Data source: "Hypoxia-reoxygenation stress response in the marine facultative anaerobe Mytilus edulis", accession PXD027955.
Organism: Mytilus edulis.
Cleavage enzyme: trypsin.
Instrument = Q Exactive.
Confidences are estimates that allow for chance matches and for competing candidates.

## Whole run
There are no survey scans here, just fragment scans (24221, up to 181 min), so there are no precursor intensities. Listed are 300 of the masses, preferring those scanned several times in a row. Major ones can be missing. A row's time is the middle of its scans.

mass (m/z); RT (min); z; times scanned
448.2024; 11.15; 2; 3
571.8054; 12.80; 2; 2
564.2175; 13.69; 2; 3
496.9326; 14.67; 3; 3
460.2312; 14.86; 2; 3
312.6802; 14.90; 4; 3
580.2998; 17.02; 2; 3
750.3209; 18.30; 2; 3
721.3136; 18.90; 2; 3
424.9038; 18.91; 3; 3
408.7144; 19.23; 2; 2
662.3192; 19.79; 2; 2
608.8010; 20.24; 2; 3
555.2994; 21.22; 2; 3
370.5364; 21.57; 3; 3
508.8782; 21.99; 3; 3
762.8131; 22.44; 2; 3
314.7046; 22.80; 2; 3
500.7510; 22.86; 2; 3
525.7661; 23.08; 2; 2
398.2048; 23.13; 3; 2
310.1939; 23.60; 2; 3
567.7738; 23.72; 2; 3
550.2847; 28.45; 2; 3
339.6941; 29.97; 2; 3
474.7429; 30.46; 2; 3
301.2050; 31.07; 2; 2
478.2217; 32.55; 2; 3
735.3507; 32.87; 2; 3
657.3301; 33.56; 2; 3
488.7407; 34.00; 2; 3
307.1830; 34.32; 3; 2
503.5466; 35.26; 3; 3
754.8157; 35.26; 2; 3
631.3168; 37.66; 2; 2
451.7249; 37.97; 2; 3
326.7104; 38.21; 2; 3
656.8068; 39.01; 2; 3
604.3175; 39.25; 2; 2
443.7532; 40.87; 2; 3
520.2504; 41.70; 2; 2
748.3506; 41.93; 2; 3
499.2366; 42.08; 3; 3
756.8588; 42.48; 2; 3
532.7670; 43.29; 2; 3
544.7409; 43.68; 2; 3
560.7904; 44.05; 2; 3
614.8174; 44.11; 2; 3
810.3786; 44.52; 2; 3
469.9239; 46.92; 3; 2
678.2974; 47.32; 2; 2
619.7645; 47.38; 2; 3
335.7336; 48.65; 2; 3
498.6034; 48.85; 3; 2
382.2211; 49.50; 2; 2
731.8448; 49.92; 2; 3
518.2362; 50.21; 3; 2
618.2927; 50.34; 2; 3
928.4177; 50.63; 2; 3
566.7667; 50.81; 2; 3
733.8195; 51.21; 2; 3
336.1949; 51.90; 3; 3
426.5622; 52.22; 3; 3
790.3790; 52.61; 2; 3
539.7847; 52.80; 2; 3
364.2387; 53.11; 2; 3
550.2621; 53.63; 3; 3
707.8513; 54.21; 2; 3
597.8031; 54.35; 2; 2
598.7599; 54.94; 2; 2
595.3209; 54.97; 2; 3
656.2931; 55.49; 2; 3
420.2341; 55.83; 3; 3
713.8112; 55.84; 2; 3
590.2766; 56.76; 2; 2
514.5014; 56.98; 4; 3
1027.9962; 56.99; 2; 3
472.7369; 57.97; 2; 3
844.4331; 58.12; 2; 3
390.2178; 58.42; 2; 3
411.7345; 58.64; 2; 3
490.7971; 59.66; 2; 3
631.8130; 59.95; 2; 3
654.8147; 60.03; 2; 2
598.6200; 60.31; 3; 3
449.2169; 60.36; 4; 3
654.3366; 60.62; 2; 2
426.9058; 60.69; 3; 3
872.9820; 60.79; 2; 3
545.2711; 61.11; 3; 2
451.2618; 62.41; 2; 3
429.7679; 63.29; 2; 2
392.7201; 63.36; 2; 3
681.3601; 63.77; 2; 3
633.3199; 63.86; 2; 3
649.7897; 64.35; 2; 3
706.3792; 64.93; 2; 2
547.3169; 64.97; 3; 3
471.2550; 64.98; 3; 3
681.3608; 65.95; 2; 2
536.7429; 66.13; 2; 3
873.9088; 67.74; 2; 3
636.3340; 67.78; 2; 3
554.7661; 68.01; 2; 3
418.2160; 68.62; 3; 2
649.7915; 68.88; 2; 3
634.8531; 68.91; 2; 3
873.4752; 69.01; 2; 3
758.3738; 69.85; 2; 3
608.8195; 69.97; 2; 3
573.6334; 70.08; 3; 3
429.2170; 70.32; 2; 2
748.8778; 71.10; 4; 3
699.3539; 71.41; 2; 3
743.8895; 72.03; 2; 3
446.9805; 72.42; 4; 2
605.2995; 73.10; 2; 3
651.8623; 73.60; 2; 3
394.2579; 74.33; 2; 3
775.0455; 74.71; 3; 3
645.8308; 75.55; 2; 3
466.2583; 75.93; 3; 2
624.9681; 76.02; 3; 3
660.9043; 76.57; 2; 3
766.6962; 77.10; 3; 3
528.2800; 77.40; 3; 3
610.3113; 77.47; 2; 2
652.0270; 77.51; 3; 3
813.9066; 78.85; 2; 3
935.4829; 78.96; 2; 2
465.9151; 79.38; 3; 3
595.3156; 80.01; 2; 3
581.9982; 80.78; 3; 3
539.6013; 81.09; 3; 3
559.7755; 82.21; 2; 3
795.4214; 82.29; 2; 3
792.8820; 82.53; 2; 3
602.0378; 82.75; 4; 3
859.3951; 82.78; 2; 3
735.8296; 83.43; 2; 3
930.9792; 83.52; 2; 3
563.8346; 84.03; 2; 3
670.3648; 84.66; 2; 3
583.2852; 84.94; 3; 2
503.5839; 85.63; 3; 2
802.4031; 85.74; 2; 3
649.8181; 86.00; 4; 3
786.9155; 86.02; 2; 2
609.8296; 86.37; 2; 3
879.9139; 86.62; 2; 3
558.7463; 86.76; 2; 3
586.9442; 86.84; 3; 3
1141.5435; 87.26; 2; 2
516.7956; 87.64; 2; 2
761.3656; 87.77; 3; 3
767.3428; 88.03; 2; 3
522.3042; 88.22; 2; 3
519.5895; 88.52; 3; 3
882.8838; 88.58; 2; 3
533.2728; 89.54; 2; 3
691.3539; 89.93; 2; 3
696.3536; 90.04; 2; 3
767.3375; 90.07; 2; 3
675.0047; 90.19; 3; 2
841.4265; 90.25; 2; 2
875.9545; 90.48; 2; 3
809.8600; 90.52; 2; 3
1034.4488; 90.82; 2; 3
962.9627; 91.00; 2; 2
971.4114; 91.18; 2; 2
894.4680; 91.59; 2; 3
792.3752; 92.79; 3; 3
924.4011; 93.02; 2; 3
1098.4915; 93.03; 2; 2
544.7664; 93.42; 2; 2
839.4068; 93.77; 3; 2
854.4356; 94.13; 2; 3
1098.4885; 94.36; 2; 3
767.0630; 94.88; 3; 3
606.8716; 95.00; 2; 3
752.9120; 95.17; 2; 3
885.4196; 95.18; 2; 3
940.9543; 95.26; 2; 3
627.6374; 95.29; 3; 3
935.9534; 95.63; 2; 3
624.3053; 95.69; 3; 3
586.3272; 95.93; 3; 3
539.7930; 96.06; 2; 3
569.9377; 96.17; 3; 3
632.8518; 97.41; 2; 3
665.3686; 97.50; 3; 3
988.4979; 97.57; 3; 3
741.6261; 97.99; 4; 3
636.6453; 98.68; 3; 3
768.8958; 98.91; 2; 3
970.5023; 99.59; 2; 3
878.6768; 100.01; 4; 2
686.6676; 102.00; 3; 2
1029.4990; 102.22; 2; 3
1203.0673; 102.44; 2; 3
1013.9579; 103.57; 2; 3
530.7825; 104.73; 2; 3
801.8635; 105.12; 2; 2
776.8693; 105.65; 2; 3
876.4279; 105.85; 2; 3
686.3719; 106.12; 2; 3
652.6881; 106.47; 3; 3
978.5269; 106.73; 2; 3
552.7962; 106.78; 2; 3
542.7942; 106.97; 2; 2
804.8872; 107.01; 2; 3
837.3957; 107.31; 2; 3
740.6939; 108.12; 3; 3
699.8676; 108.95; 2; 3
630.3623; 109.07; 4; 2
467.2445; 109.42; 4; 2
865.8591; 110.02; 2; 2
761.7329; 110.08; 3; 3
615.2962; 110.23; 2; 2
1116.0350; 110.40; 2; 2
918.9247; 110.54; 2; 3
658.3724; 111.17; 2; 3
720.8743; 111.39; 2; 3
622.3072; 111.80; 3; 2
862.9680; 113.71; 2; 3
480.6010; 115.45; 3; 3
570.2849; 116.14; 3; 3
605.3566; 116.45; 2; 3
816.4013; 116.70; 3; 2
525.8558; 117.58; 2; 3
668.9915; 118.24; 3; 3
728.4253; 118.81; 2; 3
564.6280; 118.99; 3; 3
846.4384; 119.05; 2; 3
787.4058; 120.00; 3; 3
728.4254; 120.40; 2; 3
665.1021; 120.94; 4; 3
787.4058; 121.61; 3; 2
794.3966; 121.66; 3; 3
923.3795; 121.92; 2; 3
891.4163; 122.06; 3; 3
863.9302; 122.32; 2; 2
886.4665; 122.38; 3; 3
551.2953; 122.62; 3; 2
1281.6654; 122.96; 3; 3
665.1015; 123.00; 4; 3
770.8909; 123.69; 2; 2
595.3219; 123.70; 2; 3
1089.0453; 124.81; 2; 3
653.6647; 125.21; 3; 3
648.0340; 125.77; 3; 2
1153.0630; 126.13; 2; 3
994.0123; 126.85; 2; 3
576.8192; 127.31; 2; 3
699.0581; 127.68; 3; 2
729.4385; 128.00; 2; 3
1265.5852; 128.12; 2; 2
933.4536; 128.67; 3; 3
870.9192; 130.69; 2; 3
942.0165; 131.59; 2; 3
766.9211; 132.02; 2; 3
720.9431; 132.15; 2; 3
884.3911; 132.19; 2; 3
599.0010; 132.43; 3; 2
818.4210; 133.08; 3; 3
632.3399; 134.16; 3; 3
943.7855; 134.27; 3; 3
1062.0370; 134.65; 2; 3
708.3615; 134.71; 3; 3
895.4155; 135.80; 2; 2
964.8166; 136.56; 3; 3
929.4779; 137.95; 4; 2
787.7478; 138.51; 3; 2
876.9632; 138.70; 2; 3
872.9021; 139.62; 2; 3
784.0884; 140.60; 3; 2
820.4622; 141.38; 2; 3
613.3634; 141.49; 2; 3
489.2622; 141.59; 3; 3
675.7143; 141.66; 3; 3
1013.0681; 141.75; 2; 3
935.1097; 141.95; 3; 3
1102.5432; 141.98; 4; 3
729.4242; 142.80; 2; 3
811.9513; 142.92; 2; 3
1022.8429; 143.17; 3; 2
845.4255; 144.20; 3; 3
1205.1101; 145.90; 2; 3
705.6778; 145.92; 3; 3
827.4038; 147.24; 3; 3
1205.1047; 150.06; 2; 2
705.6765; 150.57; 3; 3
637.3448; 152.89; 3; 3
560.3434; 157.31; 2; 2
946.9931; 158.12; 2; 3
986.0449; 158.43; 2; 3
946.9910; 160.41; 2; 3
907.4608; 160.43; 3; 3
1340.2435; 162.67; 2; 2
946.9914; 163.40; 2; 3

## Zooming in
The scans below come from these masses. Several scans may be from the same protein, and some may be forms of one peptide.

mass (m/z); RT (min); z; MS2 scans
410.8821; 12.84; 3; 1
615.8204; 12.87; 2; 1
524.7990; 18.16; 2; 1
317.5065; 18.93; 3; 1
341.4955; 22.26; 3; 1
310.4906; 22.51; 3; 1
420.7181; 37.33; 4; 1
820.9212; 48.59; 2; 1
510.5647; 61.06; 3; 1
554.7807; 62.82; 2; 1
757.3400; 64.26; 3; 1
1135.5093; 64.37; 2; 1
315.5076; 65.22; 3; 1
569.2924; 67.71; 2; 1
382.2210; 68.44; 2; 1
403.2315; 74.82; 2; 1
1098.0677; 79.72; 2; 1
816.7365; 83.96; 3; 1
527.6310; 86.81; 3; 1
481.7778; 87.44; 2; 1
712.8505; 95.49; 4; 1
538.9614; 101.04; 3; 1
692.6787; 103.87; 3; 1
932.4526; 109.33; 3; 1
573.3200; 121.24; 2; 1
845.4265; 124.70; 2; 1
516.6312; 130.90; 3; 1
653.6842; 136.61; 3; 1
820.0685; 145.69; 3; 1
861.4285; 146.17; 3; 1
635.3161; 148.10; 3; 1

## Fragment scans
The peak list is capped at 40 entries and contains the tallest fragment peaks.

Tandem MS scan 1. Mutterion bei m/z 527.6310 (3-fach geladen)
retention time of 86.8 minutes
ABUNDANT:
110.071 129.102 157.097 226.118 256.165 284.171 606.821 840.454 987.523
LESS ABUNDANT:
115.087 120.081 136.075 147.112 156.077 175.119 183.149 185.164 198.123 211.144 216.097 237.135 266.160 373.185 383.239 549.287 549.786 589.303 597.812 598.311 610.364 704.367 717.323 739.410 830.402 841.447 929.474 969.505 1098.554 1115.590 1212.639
Peptide: GVVLPQFTENIVHK - 0.99
Explained peaks: 110.071 is Imm-H; 120.081 is Imm-F; 129.102 is a2; 147.112 is y1; 157.097 is b2; 183.149 is internal LP-CO; 198.123 is internal PQ-CO; 211.144 is internal LP; 226.118 is internal PQ; 237.135 is internal VH; 256.165 is b3; 266.160 is y2-H2O; 284.171 is y2; 373.185 is internal PQF; 383.239 is y3; 549.287 is y9-H2O^2; 549.786 is y9-NH3^2; 597.812 is y10-H2O^2; 598.311 is y10-NH3^2; 606.821 is y10^2; 610.364 is y5; 717.323 is internal PQFTEN; 739.410 is y6; 840.454 is y7; 969.505 is y8-H2O; 987.523 is y8; 1098.554 is y9-NH3; 1115.590 is y9; 1212.639 is y10

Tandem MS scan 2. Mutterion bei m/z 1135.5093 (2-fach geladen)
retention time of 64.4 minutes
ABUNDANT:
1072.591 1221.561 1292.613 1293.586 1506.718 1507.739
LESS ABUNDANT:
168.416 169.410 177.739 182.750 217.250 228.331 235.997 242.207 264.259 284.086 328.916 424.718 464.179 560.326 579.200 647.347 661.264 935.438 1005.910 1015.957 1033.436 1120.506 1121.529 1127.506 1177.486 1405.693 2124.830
Peptide: YGQDDGQTLATNAQC(+57.02)SHYLK - 0.99
Explained peaks: 464.179 is b4; 560.326 is y4; 579.200 is b5; 647.347 is y5; 935.438 is y7; 1005.910 is b18^2; 1120.506 is y9; 1221.561 is y10; 1292.613 is y11; 1405.693 is y12; 1506.718 is y13

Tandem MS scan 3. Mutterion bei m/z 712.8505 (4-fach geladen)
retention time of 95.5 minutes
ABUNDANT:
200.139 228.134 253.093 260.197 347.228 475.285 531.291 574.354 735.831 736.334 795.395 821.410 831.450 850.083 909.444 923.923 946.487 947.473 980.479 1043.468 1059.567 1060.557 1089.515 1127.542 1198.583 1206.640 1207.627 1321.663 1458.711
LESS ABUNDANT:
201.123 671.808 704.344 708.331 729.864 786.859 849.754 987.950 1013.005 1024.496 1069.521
Peptide: ATESDAHLSHVLEHDFLDEQVQSIK - 0.90
Explained peaks: 260.197 is y2; 347.228 is y3; 475.285 is y4; 574.354 is y5; 729.864 is y12^2; 831.450 is y7; 849.754 is y22^3; 850.083 is y22^3 13C; 946.487 is y8; 1059.567 is y9; 1206.640 is y10; 1321.663 is y11; 1458.711 is y12

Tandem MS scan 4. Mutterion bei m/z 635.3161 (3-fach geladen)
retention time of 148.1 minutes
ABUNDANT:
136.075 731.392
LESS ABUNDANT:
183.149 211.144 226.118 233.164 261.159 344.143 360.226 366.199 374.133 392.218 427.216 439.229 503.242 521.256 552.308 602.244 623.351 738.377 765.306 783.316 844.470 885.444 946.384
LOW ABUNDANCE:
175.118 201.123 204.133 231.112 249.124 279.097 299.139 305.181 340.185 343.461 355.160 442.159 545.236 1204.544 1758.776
Peptide: EFDLDYYLLPIESTGK via the M+1 peak - 0.99
Explained peaks: 136.075 is Imm-Y; 183.149 is internal LP-CO; 204.133 is y2; 211.144 is internal LP; 249.124 is a2; 279.097 is internal DY; 305.181 is y3; 340.185 is internal PIE; 344.143 is internal DLD; 366.199 is y7^2; 374.133 is b3-H2O; 392.218 is y4; 427.216 is internal PIES; 442.159 is internal DYY; 503.242 is y5-H2O; 521.256 is y5; 552.308 is y10-NH3^2; 602.244 is b5-H2O; 731.392 is y7; 765.306 is b6-H2O; 783.316 is b6; 844.470 is y8; 946.384 is b7

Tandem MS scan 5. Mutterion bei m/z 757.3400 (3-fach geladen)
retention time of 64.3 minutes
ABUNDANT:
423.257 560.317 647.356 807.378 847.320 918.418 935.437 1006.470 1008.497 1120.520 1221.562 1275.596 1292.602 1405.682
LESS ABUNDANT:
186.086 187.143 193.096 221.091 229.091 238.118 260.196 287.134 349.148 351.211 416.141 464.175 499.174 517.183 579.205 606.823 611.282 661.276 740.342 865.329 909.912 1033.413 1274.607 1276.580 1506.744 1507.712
The same neutral mass as scan 2, in a different charge state and at about the same time. The peaks in common include scan 2's y4, y5, y7, y9, y10, y11, y12 and y13.
Peptide: YGQDDGQTLATNAQC(+57.02)SHYLK - 0.99
Explained peaks: 186.086 is internal GQ; 193.096 is a2; 221.091 is b2; 260.196 is y2; 287.134 is internal GQT; 349.148 is b3; 416.141 is internal GQDD; 423.257 is y3; 464.175 is b4; 560.317 is y4; 579.205 is b5; 611.282 is y10^2; 647.356 is y5; 807.378 is y6; 847.320 is b8-H2O; 865.329 is b8; 918.418 is y7-NH3; 935.437 is y7; 1006.470 is y8; 1120.520 is y9; 1221.562 is y10; 1292.602 is y11; 1405.682 is y12; 1506.744 is y13

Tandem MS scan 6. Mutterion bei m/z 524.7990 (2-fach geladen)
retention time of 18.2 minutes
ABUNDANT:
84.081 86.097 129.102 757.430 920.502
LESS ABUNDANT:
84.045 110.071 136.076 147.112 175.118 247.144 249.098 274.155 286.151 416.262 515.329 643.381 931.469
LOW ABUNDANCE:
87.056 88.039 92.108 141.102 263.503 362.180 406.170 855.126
Peptide: KYNQVLQR - 0.99
Explained peaks: 84.045 is Imm-Q-NH3; 84.081 is Imm-K-NH3; 86.097 is Imm-L/I; 87.056 is Imm-N; 136.076 is Imm-Y; 175.118 is y1; 274.155 is b2-H2O; 286.151 is y2-NH3; 406.170 is internal YNQ; 416.262 is y3; 515.329 is y4; 643.381 is y5; 757.430 is y6; 920.502 is y7

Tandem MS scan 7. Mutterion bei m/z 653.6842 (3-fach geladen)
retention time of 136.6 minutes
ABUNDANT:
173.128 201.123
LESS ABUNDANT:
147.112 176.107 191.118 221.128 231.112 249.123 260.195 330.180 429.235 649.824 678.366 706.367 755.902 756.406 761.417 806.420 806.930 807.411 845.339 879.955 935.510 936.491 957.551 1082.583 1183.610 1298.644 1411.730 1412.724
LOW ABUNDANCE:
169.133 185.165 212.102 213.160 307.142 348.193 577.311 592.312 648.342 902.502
Peptide: SLFTVLDTFKETTDTIK - 0.99
Explained peaks: 147.112 is y1; 173.128 is a2; 185.165 is internal VL-CO; 201.123 is b2; 213.160 is internal VL; 221.128 is internal FT-CO; 231.112 is internal FT-H2O; 249.123 is internal FT; 260.195 is y2; 330.180 is b3-H2O; 348.193 is b3; 429.235 is internal TVLD; 577.311 is y5; 592.312 is y10^2; 649.824 is y11^2; 678.366 is y6; 706.367 is y12^2; 755.902 is y13^2; 756.406 is y13^2 13C; 806.420 is y14^2; 807.411 is y7; 879.955 is y15^2; 935.510 is y8; 936.491 is y16^2; 1082.583 is y9; 1183.610 is y10; 1298.644 is y11; 1411.730 is y12; 1412.724 is y12 13C

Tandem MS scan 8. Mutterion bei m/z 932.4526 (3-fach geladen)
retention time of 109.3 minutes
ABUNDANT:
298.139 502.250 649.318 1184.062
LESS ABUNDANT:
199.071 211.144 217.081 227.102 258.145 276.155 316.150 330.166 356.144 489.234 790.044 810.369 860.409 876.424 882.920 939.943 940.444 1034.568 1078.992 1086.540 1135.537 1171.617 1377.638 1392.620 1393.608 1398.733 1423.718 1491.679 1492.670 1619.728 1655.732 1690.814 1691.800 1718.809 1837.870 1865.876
Peptide: VSELPIYDNPEDRYEVQVFPEEK - 0.99
Explained peaks: 199.071 is internal SE-H2O; 211.144 is internal LP; 217.081 is internal SE; 227.102 is internal PE; 258.145 is y2-H2O; 276.155 is y2; 298.139 is b3-H2O; 316.150 is b3; 330.166 is internal SEL; 356.144 is internal PEE; 489.234 is internal PIYD; 502.250 is y4; 649.318 is y5; 882.920 is y14^2; 939.943 is y15^2; 940.444 is y15^2 13C; 1078.992 is y17^2; 1086.540 is y9-H2O; 1135.537 is y18^2; 1184.062 is y19^2; 1423.718 is y11; 1691.800 is b14

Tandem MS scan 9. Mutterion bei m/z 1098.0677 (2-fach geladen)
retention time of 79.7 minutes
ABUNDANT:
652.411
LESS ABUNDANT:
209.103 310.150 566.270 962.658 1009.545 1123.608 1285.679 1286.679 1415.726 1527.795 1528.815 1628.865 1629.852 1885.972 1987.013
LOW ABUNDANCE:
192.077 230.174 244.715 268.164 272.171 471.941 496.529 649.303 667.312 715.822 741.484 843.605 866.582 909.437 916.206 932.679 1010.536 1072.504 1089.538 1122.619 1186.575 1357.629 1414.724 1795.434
Peptide: AHTQQTIEYIQNDPGILPR via the M+1 peak - 0.85 or AHTQQTIEYIQN(+0.98)DPGILPR - 0.10
Either deamidation, or the instrument picked a heavier isotope.
Explained peaks under the best match: 209.103 is b2; 268.164 is internal PGI; 272.171 is y2; 310.150 is b3; 566.270 is b5; 649.303 is b6-H2O; 652.411 is y6; 667.312 is b6; 909.437 is b8; 1009.545 is y9; 1072.504 is b9; 1122.619 is y10; 1285.679 is y11; 1286.679 is y11 13C; 1414.724 is y12; 1415.726 is y12 13C; 1527.795 is y13; 1628.865 is y14

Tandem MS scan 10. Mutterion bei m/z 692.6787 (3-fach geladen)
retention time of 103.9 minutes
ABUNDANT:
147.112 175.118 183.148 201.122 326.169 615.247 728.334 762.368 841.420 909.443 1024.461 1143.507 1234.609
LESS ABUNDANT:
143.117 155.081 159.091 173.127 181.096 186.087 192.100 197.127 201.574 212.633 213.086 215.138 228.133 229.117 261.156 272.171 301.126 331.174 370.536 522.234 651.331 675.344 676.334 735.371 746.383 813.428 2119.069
Peptide: HYQADILPLDFSQGEVSR via the M+1 peak - 0.99
Explained peaks: 175.118 is y1; 186.087 is internal QG; 201.122 is internal DI-CO; 229.117 is internal DI; 301.126 is b2; 326.169 is internal PLD; 615.247 is b5; 675.344 is y6; 728.334 is b6; 762.368 is y7; 841.420 is b7; 909.443 is y8; 1024.461 is y9; 1234.609 is y11

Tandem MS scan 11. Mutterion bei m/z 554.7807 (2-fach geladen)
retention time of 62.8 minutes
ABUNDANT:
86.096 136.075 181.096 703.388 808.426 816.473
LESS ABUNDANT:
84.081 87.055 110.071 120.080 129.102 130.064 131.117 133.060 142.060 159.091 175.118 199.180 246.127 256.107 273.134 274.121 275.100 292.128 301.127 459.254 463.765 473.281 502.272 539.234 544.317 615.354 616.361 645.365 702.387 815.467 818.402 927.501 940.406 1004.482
Peptide: NWYTAGQIR - 0.99
Explained peaks: 86.096 is Imm-L/I; 87.055 is a1; 136.075 is Imm-Y; 159.091 is Imm-W; 175.118 is y1; 273.134 is a2; 301.127 is b2; 473.281 is y4; 544.317 is y5; 645.365 is y6; 808.426 is y7

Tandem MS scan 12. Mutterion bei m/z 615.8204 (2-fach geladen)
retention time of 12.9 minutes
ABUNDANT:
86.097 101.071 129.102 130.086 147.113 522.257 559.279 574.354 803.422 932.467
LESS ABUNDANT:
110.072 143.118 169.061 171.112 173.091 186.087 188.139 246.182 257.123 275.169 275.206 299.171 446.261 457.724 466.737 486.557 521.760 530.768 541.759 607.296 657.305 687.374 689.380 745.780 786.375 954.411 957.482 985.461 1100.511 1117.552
Peptide: LGQENDKEAVK - 0.99
Explained peaks: 86.097 is Imm-L/I; 101.071 is Imm-Q; 129.102 is y1-H2O; 130.086 is y1-NH3; 143.118 is a2; 147.113 is y1; 171.112 is b2; 186.087 is internal GQ; 246.182 is y2; 299.171 is b3; 446.261 is y4; 457.724 is y8-H2O^2; 466.737 is y8^2; 521.760 is y9-H2O^2; 522.257 is y9-NH3^2; 530.768 is y9^2; 559.279 is y10^2; 574.354 is y5; 689.380 is y6; 803.422 is y7; 932.467 is y8; 985.461 is b9; 1100.511 is y10-NH3; 1117.552 is y10

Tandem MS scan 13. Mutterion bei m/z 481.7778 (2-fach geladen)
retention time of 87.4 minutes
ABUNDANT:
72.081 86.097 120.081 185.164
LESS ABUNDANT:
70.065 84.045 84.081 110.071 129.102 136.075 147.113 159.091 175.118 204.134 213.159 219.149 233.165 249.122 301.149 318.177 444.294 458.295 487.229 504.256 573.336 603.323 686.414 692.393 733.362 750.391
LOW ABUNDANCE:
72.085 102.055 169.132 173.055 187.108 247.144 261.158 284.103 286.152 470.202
Peptide: VLFVWNGK - 0.99
Explained peaks: 72.081 is Imm-V; 84.081 is Imm-K-NH3; 86.097 is Imm-L/I; 120.081 is Imm-F; 129.102 is y1-H2O; 147.113 is y1; 159.091 is Imm-W; 185.164 is a2; 187.108 is y2-NH3; 204.134 is y2; 213.159 is b2; 219.149 is internal FV-CO; 233.165 is internal LF-CO; 247.144 is internal FV; 261.158 is internal LF; 286.152 is internal VW; 301.149 is y3-NH3; 318.177 is y3; 487.229 is y4-NH3; 504.256 is y4; 603.323 is y5; 733.362 is y6-NH3; 750.391 is y6

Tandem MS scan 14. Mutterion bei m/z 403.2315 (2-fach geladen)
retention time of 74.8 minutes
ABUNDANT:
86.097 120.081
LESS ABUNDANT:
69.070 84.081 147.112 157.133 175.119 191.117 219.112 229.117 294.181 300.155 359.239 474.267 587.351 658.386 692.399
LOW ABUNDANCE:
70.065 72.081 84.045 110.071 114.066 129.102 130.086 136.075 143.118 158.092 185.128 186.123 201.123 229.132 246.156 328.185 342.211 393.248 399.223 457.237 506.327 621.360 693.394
Peptide: FAIDIAR - 0.99
Explained peaks: 86.097 is Imm-L/I; 120.081 is Imm-F; 157.133 is internal AI-CO; 158.092 is y1-NH3; 175.119 is y1; 185.128 is internal AI; 191.117 is a2; 201.123 is internal ID-CO; 219.112 is b2; 229.117 is internal ID; 229.132 is y2-NH3; 246.156 is y2; 294.181 is y5^2; 300.155 is internal AID; 342.211 is y3-NH3; 359.239 is y3; 457.237 is y4-NH3; 474.267 is y4; 587.351 is y5; 658.386 is y6

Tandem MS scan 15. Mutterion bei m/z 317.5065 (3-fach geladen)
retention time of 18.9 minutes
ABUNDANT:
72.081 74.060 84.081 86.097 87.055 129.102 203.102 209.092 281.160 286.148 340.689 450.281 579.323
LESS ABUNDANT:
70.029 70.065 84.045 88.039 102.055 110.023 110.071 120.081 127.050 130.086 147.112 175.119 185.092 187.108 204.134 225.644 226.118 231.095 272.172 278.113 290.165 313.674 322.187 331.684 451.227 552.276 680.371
Peptide: NGVTEFRK - 0.99
Explained peaks: 72.081 is Imm-V; 74.060 is y1^2; 84.045 is Imm-E-H2O; 84.081 is Imm-K-NH3; 87.055 is a1; 102.055 is Imm-E; 120.081 is Imm-F; 129.102 is y1-H2O; 130.086 is y1-NH3; 147.112 is y1; 203.102 is internal TE-CO; 225.644 is y3^2; 231.095 is internal TE; 281.160 is y4-H2O^2; 290.165 is y4^2; 331.684 is y5-H2O^2; 340.689 is y5^2; 450.281 is y3; 579.323 is y4; 680.371 is y5

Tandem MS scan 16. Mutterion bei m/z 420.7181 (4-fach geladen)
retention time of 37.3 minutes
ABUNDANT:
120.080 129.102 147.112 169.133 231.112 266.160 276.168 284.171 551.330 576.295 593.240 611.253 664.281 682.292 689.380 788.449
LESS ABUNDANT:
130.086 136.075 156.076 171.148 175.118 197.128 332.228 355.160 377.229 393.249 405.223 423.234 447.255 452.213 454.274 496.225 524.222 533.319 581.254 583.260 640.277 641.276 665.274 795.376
Peptide: EFQHSALQTSPGIHK - 0.90
Explained peaks: 120.080 is Imm-F; 129.102 is y1-H2O; 130.086 is y1-NH3; 147.112 is y1; 266.160 is y2-H2O; 276.168 is y5^2; 284.171 is y2; 405.223 is internal PGIH; 454.274 is y4; 524.222 is b4-H2O; 551.330 is y5; 611.253 is b5-H2O; 682.292 is b6-H2O; 795.376 is b7-H2O

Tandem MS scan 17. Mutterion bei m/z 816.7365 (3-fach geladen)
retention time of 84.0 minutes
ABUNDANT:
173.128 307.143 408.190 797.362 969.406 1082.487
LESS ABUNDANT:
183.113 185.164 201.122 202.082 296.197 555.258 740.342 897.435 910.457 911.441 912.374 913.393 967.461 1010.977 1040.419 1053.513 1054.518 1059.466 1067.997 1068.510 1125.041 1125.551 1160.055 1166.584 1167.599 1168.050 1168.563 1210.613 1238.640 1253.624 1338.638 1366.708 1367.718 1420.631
Peptide: no peptide assigned

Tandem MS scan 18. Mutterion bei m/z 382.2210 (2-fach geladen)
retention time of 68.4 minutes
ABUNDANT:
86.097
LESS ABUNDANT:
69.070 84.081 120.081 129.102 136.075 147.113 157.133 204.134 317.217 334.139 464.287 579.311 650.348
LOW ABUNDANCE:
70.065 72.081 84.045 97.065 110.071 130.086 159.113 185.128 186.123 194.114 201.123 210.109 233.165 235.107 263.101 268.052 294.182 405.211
Peptide: IADFLGK - 0.99
Explained peaks: 84.081 is Imm-K-NH3; 86.097 is Imm-L/I; 120.081 is Imm-F; 129.102 is y1-H2O; 130.086 is y1-NH3; 147.113 is y1; 157.133 is a2; 185.128 is b2; 186.123 is y2-H2O; 204.134 is y2; 235.107 is internal DF-CO; 263.101 is internal DF; 317.217 is y3; 334.139 is internal ADF; 464.287 is y4; 579.311 is y5; 650.348 is y6

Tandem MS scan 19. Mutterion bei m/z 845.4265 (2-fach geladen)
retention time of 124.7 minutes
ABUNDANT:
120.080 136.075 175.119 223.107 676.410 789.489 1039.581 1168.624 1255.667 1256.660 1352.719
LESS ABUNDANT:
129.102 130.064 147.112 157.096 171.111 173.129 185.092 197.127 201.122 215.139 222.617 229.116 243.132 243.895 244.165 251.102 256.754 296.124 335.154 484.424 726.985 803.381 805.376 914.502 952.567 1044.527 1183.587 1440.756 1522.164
Peptide: SYSPSESYIQLFLR - 0.99
Explained peaks: 120.080 is Imm-F; 136.075 is Imm-Y; 157.096 is internal SP-CO; 175.119 is y1; 185.092 is internal SP; 223.107 is a2; 251.102 is b2; 676.410 is y5; 789.489 is y6; 952.567 is y7; 1039.581 is y8; 1168.624 is y9; 1255.667 is y10; 1256.660 is y10 13C; 1352.719 is y11

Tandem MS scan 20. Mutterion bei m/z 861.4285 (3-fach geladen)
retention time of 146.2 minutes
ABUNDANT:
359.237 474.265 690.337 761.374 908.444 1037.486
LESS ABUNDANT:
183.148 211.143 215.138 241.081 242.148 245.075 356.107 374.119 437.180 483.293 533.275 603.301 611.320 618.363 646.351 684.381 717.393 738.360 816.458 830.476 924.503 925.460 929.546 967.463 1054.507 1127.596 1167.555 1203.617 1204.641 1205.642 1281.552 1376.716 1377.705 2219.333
Peptide: IAGLQYLAVLEEDEEFASEDAIR via the M+1 peak - 0.98
Explained peaks: 242.148 is b3; 245.075 is internal ED; 356.107 is internal EED-H2O; 359.237 is y3; 374.119 is internal EED; 474.265 is y4; 483.293 is b5; 603.301 is y5; 646.351 is b6; 690.337 is y6; 761.374 is y7; 830.476 is b8; 908.444 is y8; 929.546 is b9; 1037.486 is y9; 1281.552 is y11

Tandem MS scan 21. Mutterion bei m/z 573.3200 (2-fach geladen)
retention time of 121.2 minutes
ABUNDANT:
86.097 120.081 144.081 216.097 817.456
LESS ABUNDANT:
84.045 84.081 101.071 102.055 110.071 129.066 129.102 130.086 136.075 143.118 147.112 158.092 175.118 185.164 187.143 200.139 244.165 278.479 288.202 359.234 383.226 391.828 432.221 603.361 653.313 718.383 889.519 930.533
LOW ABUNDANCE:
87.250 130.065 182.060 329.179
Peptide: TNIVDMLIAR - 0.99
Explained peaks: 86.097 is Imm-L/I; 158.092 is y1-NH3; 175.118 is y1; 216.097 is b2; 329.179 is b3; 359.234 is y3; 603.361 is y5; 718.383 is y6; 817.456 is y7; 930.533 is y8

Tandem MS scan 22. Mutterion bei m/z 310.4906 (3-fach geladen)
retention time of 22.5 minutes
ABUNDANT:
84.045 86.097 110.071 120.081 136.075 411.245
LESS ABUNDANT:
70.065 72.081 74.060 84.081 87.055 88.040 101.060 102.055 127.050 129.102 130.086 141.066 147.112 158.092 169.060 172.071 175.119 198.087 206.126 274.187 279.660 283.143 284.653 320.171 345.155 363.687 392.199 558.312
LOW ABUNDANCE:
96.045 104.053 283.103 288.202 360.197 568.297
Peptide: EGNAFHVR - 0.99
Explained peaks: 72.081 is Imm-V; 84.045 is Imm-E-H2O; 87.055 is Imm-N; 102.055 is a1; 110.071 is Imm-H; 120.081 is Imm-F; 158.092 is y1-NH3; 169.060 is b2-H2O; 172.071 is internal GN; 175.119 is y1; 206.126 is y3^2; 274.187 is y2; 279.660 is y4^2; 283.103 is b3-H2O; 363.687 is y6-NH3^2; 392.199 is y7-NH3^2; 411.245 is y3; 558.312 is y4

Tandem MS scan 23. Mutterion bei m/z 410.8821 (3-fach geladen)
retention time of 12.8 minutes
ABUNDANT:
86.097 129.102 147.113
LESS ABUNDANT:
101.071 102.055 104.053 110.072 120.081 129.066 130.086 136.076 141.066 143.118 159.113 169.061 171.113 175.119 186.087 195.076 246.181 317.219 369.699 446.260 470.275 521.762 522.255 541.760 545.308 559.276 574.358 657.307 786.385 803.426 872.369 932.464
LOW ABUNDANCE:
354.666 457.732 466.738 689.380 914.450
Same neutral mass as scan 12, at another charge and at about the same time. The peaks in common include that scan's y2, y4, y5, y6, y7, y8, y8^2 and y10^2.
Peptide: LGQENDKEAVK - 0.99
Explained peaks: 86.097 is Imm-L/I; 101.071 is Imm-Q; 102.055 is Imm-E; 129.102 is y1-H2O; 130.086 is y1-NH3; 143.118 is a2; 147.113 is y1; 159.113 is y3^2; 171.113 is b2; 186.087 is internal GQ; 246.181 is y2; 317.219 is y3; 446.260 is y4; 457.732 is y8-H2O^2; 466.738 is y8^2; 521.762 is y9-H2O^2; 522.255 is y9-NH3^2; 559.276 is y10^2; 574.358 is y5; 689.380 is y6; 803.426 is y7; 914.450 is y8-H2O; 932.464 is y8

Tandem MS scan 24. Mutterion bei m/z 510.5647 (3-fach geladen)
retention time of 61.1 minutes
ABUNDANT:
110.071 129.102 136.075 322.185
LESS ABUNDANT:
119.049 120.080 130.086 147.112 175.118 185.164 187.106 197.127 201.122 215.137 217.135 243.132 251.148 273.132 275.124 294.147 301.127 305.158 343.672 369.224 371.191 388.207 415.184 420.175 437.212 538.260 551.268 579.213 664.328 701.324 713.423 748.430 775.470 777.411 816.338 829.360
Peptide: IHHYYDYTDFR - 0.99
Explained peaks: 110.071 is Imm-H; 120.080 is Imm-F; 136.075 is Imm-Y; 175.118 is y1; 251.148 is b2; 273.132 is internal HY-CO; 275.124 is internal HH; 301.127 is internal HY; 305.158 is y2-NH3; 322.185 is y2; 388.207 is b3; 415.184 is b6^2; 437.212 is y3; 538.260 is y4; 551.268 is b4; 579.213 is internal HYYD; 701.324 is y5; 816.338 is y6; 829.360 is b6

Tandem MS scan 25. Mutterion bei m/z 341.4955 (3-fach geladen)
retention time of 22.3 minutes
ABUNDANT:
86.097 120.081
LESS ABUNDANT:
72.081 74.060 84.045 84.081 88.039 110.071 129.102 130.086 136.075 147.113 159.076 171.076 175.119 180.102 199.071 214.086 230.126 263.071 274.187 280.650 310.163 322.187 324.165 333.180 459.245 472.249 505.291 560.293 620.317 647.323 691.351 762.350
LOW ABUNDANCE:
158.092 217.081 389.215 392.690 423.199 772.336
Peptide: LM(+15.99)DSTHFR - 0.99
Explained peaks: 74.060 is Imm-T; 86.097 is Imm-L/I; 88.039 is Imm-D; 110.071 is Imm-H; 120.081 is Imm-F; 158.092 is y1-NH3; 175.119 is y1; 230.126 is y3^2; 263.071 is internal M(+15.99)D; 280.650 is y4^2; 322.187 is y2; 324.165 is y5^2; 459.245 is y3; 560.293 is y4; 647.323 is y5; 762.350 is y6

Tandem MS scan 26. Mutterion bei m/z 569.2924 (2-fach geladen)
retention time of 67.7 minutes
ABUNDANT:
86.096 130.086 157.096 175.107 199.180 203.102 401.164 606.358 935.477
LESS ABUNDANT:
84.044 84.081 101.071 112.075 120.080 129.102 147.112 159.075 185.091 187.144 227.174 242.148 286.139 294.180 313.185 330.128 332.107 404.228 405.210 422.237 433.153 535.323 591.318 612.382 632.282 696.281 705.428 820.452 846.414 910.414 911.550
Peptide: TTDDVAIQFK - 0.99
Explained peaks: 84.044 is Imm-Q-NH3; 84.081 is Imm-K-NH3; 86.096 is Imm-L/I; 101.071 is Imm-Q; 120.080 is Imm-F; 129.102 is y1-H2O; 130.086 is y1-NH3; 147.112 is y1; 175.107 is a2; 185.091 is b2-H2O; 203.102 is b2; 242.148 is internal IQ; 286.139 is internal DVA; 294.180 is y2; 313.185 is internal AIQ; 330.128 is internal DDV; 332.107 is internal TDD; 401.164 is internal DDVA; 404.228 is y3-H2O; 405.210 is y3-NH3; 422.237 is y3; 433.153 is b4; 535.323 is y4; 606.358 is y5; 705.428 is y6; 820.452 is y7; 935.477 is y8

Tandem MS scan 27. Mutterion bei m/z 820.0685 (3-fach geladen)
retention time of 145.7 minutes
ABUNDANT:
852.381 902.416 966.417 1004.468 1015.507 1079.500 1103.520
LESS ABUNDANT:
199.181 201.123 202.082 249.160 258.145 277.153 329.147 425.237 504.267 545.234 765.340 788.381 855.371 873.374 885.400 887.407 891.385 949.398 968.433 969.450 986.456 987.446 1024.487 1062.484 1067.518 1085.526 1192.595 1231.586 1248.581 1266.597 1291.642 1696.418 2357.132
Peptide: SGTTWTQEIVYLINSNM(+15.99)DIEK - 0.90
Explained peaks: 202.082 is internal NS; 249.160 is internal YL-CO; 258.145 is y2-H2O; 277.153 is internal YL; 329.147 is b4-H2O; 504.267 is y4; 545.234 is internal WTQE; 765.340 is y6; 788.381 is y7-CH4SO; 852.381 is y7; 873.374 is b8-H2O; 891.385 is b8; 902.416 is y8-CH4SO; 949.398 is y8-NH3; 966.417 is y8; 986.456 is b9-H2O; 987.446 is b9-NH3; 1004.468 is b9; 1015.507 is y9-CH4SO; 1062.484 is y9-NH3; 1079.500 is y9; 1085.526 is b10-H2O; 1103.520 is b10; 1192.595 is y10; 1248.581 is b11-H2O; 1266.597 is b11

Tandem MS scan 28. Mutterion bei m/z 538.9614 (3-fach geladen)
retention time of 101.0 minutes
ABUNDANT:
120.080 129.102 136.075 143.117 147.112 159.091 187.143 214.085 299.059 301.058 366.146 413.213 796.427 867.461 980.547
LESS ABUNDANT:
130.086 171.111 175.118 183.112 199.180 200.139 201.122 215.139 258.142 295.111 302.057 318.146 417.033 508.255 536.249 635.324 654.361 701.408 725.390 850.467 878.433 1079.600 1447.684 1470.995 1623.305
Peptide: VAFM(+15.99)AVLAAALQHEK - 0.99
Explained peaks: 120.080 is Imm-F; 129.102 is y1-H2O; 130.086 is y1-NH3; 143.117 is a2; 147.112 is y1; 171.111 is b2; 258.142 is y2-H2O; 295.111 is internal FM(+15.99); 318.146 is internal M(+15.99)AV; 366.146 is internal AFM(+15.99); 413.213 is y3; 508.255 is a5; 536.249 is b5; 635.324 is b6; 654.361 is y5; 725.390 is y6; 796.427 is y7; 867.461 is y8; 980.547 is y9; 1079.600 is y10

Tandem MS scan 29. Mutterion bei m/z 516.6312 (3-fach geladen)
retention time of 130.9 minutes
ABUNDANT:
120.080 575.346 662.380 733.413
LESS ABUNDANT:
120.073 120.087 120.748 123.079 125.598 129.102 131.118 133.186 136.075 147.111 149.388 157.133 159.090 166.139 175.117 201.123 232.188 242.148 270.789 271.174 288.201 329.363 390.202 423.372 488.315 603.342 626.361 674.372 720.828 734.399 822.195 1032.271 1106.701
Peptide: LQEFLALASSSLLR - 0.99
Explained peaks: 120.080 is Imm-F; 175.117 is y1; 201.123 is internal SL; 242.148 is b2; 271.174 is y2-NH3; 288.201 is y2; 390.202 is internal EFL; 488.315 is y4; 575.346 is y5; 662.380 is y6; 733.413 is y7

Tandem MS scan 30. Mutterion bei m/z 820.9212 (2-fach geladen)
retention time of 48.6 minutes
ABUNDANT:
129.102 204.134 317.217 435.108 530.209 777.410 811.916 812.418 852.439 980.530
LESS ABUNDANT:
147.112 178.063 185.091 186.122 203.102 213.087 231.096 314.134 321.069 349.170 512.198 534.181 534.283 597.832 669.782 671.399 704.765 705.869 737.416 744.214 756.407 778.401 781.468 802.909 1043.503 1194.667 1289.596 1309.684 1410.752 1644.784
Peptide: ETTDTIKDKYEIGK - 0.99
Explained peaks: 129.102 is y1-H2O; 147.112 is y1; 186.122 is y2-H2O; 203.102 is a2; 204.134 is y2; 213.087 is b2-H2O; 231.096 is b2; 314.134 is b3-H2O; 317.217 is y3; 530.209 is b5-H2O; 597.832 is y10^2; 705.869 is y12^2; 737.416 is y6; 756.407 is y13^2; 811.916 is parent-H2O^2; 812.418 is parent-NH3^2; 852.439 is y7; 980.530 is y8; 1194.667 is y10; 1309.684 is y11; 1410.752 is y12

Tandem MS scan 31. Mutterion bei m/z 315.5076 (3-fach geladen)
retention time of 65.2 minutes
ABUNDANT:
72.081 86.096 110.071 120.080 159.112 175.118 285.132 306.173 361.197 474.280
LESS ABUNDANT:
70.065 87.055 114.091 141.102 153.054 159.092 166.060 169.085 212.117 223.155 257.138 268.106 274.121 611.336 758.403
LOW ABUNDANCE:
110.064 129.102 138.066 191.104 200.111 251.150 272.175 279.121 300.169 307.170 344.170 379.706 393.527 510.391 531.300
Peptide: SVFHIWR - 0.99
Explained peaks: 72.081 is Imm-V; 86.096 is Imm-L/I; 110.071 is Imm-H; 120.080 is Imm-F; 159.092 is Imm-W; 159.112 is a2; 175.118 is y1; 223.155 is internal HI-CO; 251.150 is internal HI; 257.138 is internal FH-CO; 272.175 is internal IW-CO; 285.132 is internal FH; 300.169 is internal IW; 306.173 is y4^2; 344.170 is y2-NH3; 361.197 is y2; 379.706 is y5^2; 474.280 is y3; 611.336 is y4; 758.403 is y5

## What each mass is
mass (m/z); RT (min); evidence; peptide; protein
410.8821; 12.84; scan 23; LGQENDKEAVK; NCKAP1 (A0A8S3TV25)
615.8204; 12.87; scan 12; LGQENDKEAVK; NCKAP1 (A0A8S3TV25)
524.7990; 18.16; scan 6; KYNQVLQR; NCKAP1 (A0A8S3TV25)
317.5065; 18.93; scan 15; NGVTEFRK; MICOS complex subunit (A0A8S3UHE8)
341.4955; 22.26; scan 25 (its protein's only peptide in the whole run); LM(+15.99)DSTHFR; Fibrinogen-related protein 8 (A0A8S3TV58) (rests on one peptide)
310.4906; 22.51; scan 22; EGNAFHVR; ILK (A0A8S3V1Y2)
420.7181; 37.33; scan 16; EFQHSALQTSPGIHK; NCKAP1 (A0A8S3TV25)
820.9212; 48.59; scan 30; ETTDTIKDKYEIGK; MICOS complex subunit (A0A8S3UHE8)
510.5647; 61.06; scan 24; IHHYYDYTDFR; Apple domain-containing protein (A0A8S3UQX7)
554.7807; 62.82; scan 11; NWYTAGQIR; Uncharacterized protein (A0A8S3TU63)
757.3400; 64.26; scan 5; YGQDDGQTLATNAQC(+57.02)SHYLK; Apple domain-containing protein (A0A8S3UQX7)
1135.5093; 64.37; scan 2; YGQDDGQTLATNAQC(+57.02)SHYLK; Apple domain-containing protein (A0A8S3UQX7)
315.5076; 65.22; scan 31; SVFHIWR; VIL1 (A0A8S3SZZ0)
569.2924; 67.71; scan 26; TTDDVAIQFK; Apple domain-containing protein (A0A8S3UQX7)
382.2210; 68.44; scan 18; IADFLGK; Sulfotransferase domain-containing protein (A0A8S3R715)
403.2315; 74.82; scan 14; FAIDIAR; ILK (A0A8S3V1Y2)
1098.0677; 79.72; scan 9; AHTQQTIEYIQNDPGILPR via the M+1 peak; MICOS complex subunit (A0A8S3UHE8)
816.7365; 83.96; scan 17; unlabelled; -
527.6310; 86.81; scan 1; GVVLPQFTENIVHK; Sulfotransferase domain-containing protein (A0A8S3R715)
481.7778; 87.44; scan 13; VLFVWNGK; VIL1 (A0A8S3SZZ0)
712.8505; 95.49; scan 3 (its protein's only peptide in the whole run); ATESDAHLSHVLEHDFLDEQVQSIK; Ferritin (A0A8S3RBE3) (rests on one peptide)
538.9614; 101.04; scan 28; VAFM(+15.99)AVLAAALQHEK; Uncharacterized protein (A0A8S3TU63)
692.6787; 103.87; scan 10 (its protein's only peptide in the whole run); HYQADILPLDFSQGEVSR via the M+1 peak; SERPINB (A0A8S3PWN8) (rests on one peptide)
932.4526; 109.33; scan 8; VSELPIYDNPEDRYEVQVFPEEK; MICOS complex subunit (A0A8S3UHE8)
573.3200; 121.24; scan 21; TNIVDMLIAR; ILK (A0A8S3V1Y2)
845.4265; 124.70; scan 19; SYSPSESYIQLFLR; CD109 (A0A8S3RZA6)
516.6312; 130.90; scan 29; LQEFLALASSSLLR; NCKAP1 (A0A8S3TV25)
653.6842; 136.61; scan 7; SLFTVLDTFKETTDTIK; MICOS complex subunit (A0A8S3UHE8)
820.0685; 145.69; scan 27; SGTTWTQEIVYLINSNM(+15.99)DIEK; Sulfotransferase domain-containing protein (A0A8S3R715)
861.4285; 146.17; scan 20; IAGLQYLAVLEEDEEFASEDAIR via the M+1 peak; Uncharacterized protein (A0A8S3TU63)
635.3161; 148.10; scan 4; EFDLDYYLLPIESTGK via the M+1 peak; Uncharacterized protein (A0A8S3TU63)

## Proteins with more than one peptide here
- Scans 1, 18 and 27: 3 peptides of Sulfotransferase domain-containing protein (MEDL_15578, A0A8S3R715). These scans cover residues 135-148, 167-187 and 310-316 of its 420 residues.
- Scans 2, 5, 24 and 26: 3 peptides of Apple domain-containing protein (MEDL_58046, A0A8S3UQX7). These scans cover residues 50-60, 426-445 and 805-814 of its 823 residues.
- Scans 4, 11, 20 and 28: 4 peptides of Uncharacterized protein (MEDL_47423, A0A8S3TU63). These scans cover residues 115-137, 242-250, 356-371 and 403-417 of its 459 residues.
- Scans 6, 12, 16, 23 and 29: 4 peptides of NCKAP1 (MEDL_45277, A0A8S3TV25). These scans cover residues 283-297, 384-391 and 1221-1245 of its 1293 residues.
- Scans 7, 8, 9, 15 and 30: 5 peptides of MICOS complex subunit (MEDL_54355, A0A8S3UHE8). These scans cover residues 15-37 and 42-92 of its 575 residues.
- Scans 13 and 31: 2 peptides of VIL1 (MEDL_37850, A0A8S3SZZ0). These scans cover residues 18-24 and 205-212 of its 288 residues.
- Scans 14, 21 and 22: 3 peptides of ILK (MEDL_63016, A0A8S3V1Y2). These scans cover residues 10-17, 47-56 and 294-300 of its 417 residues.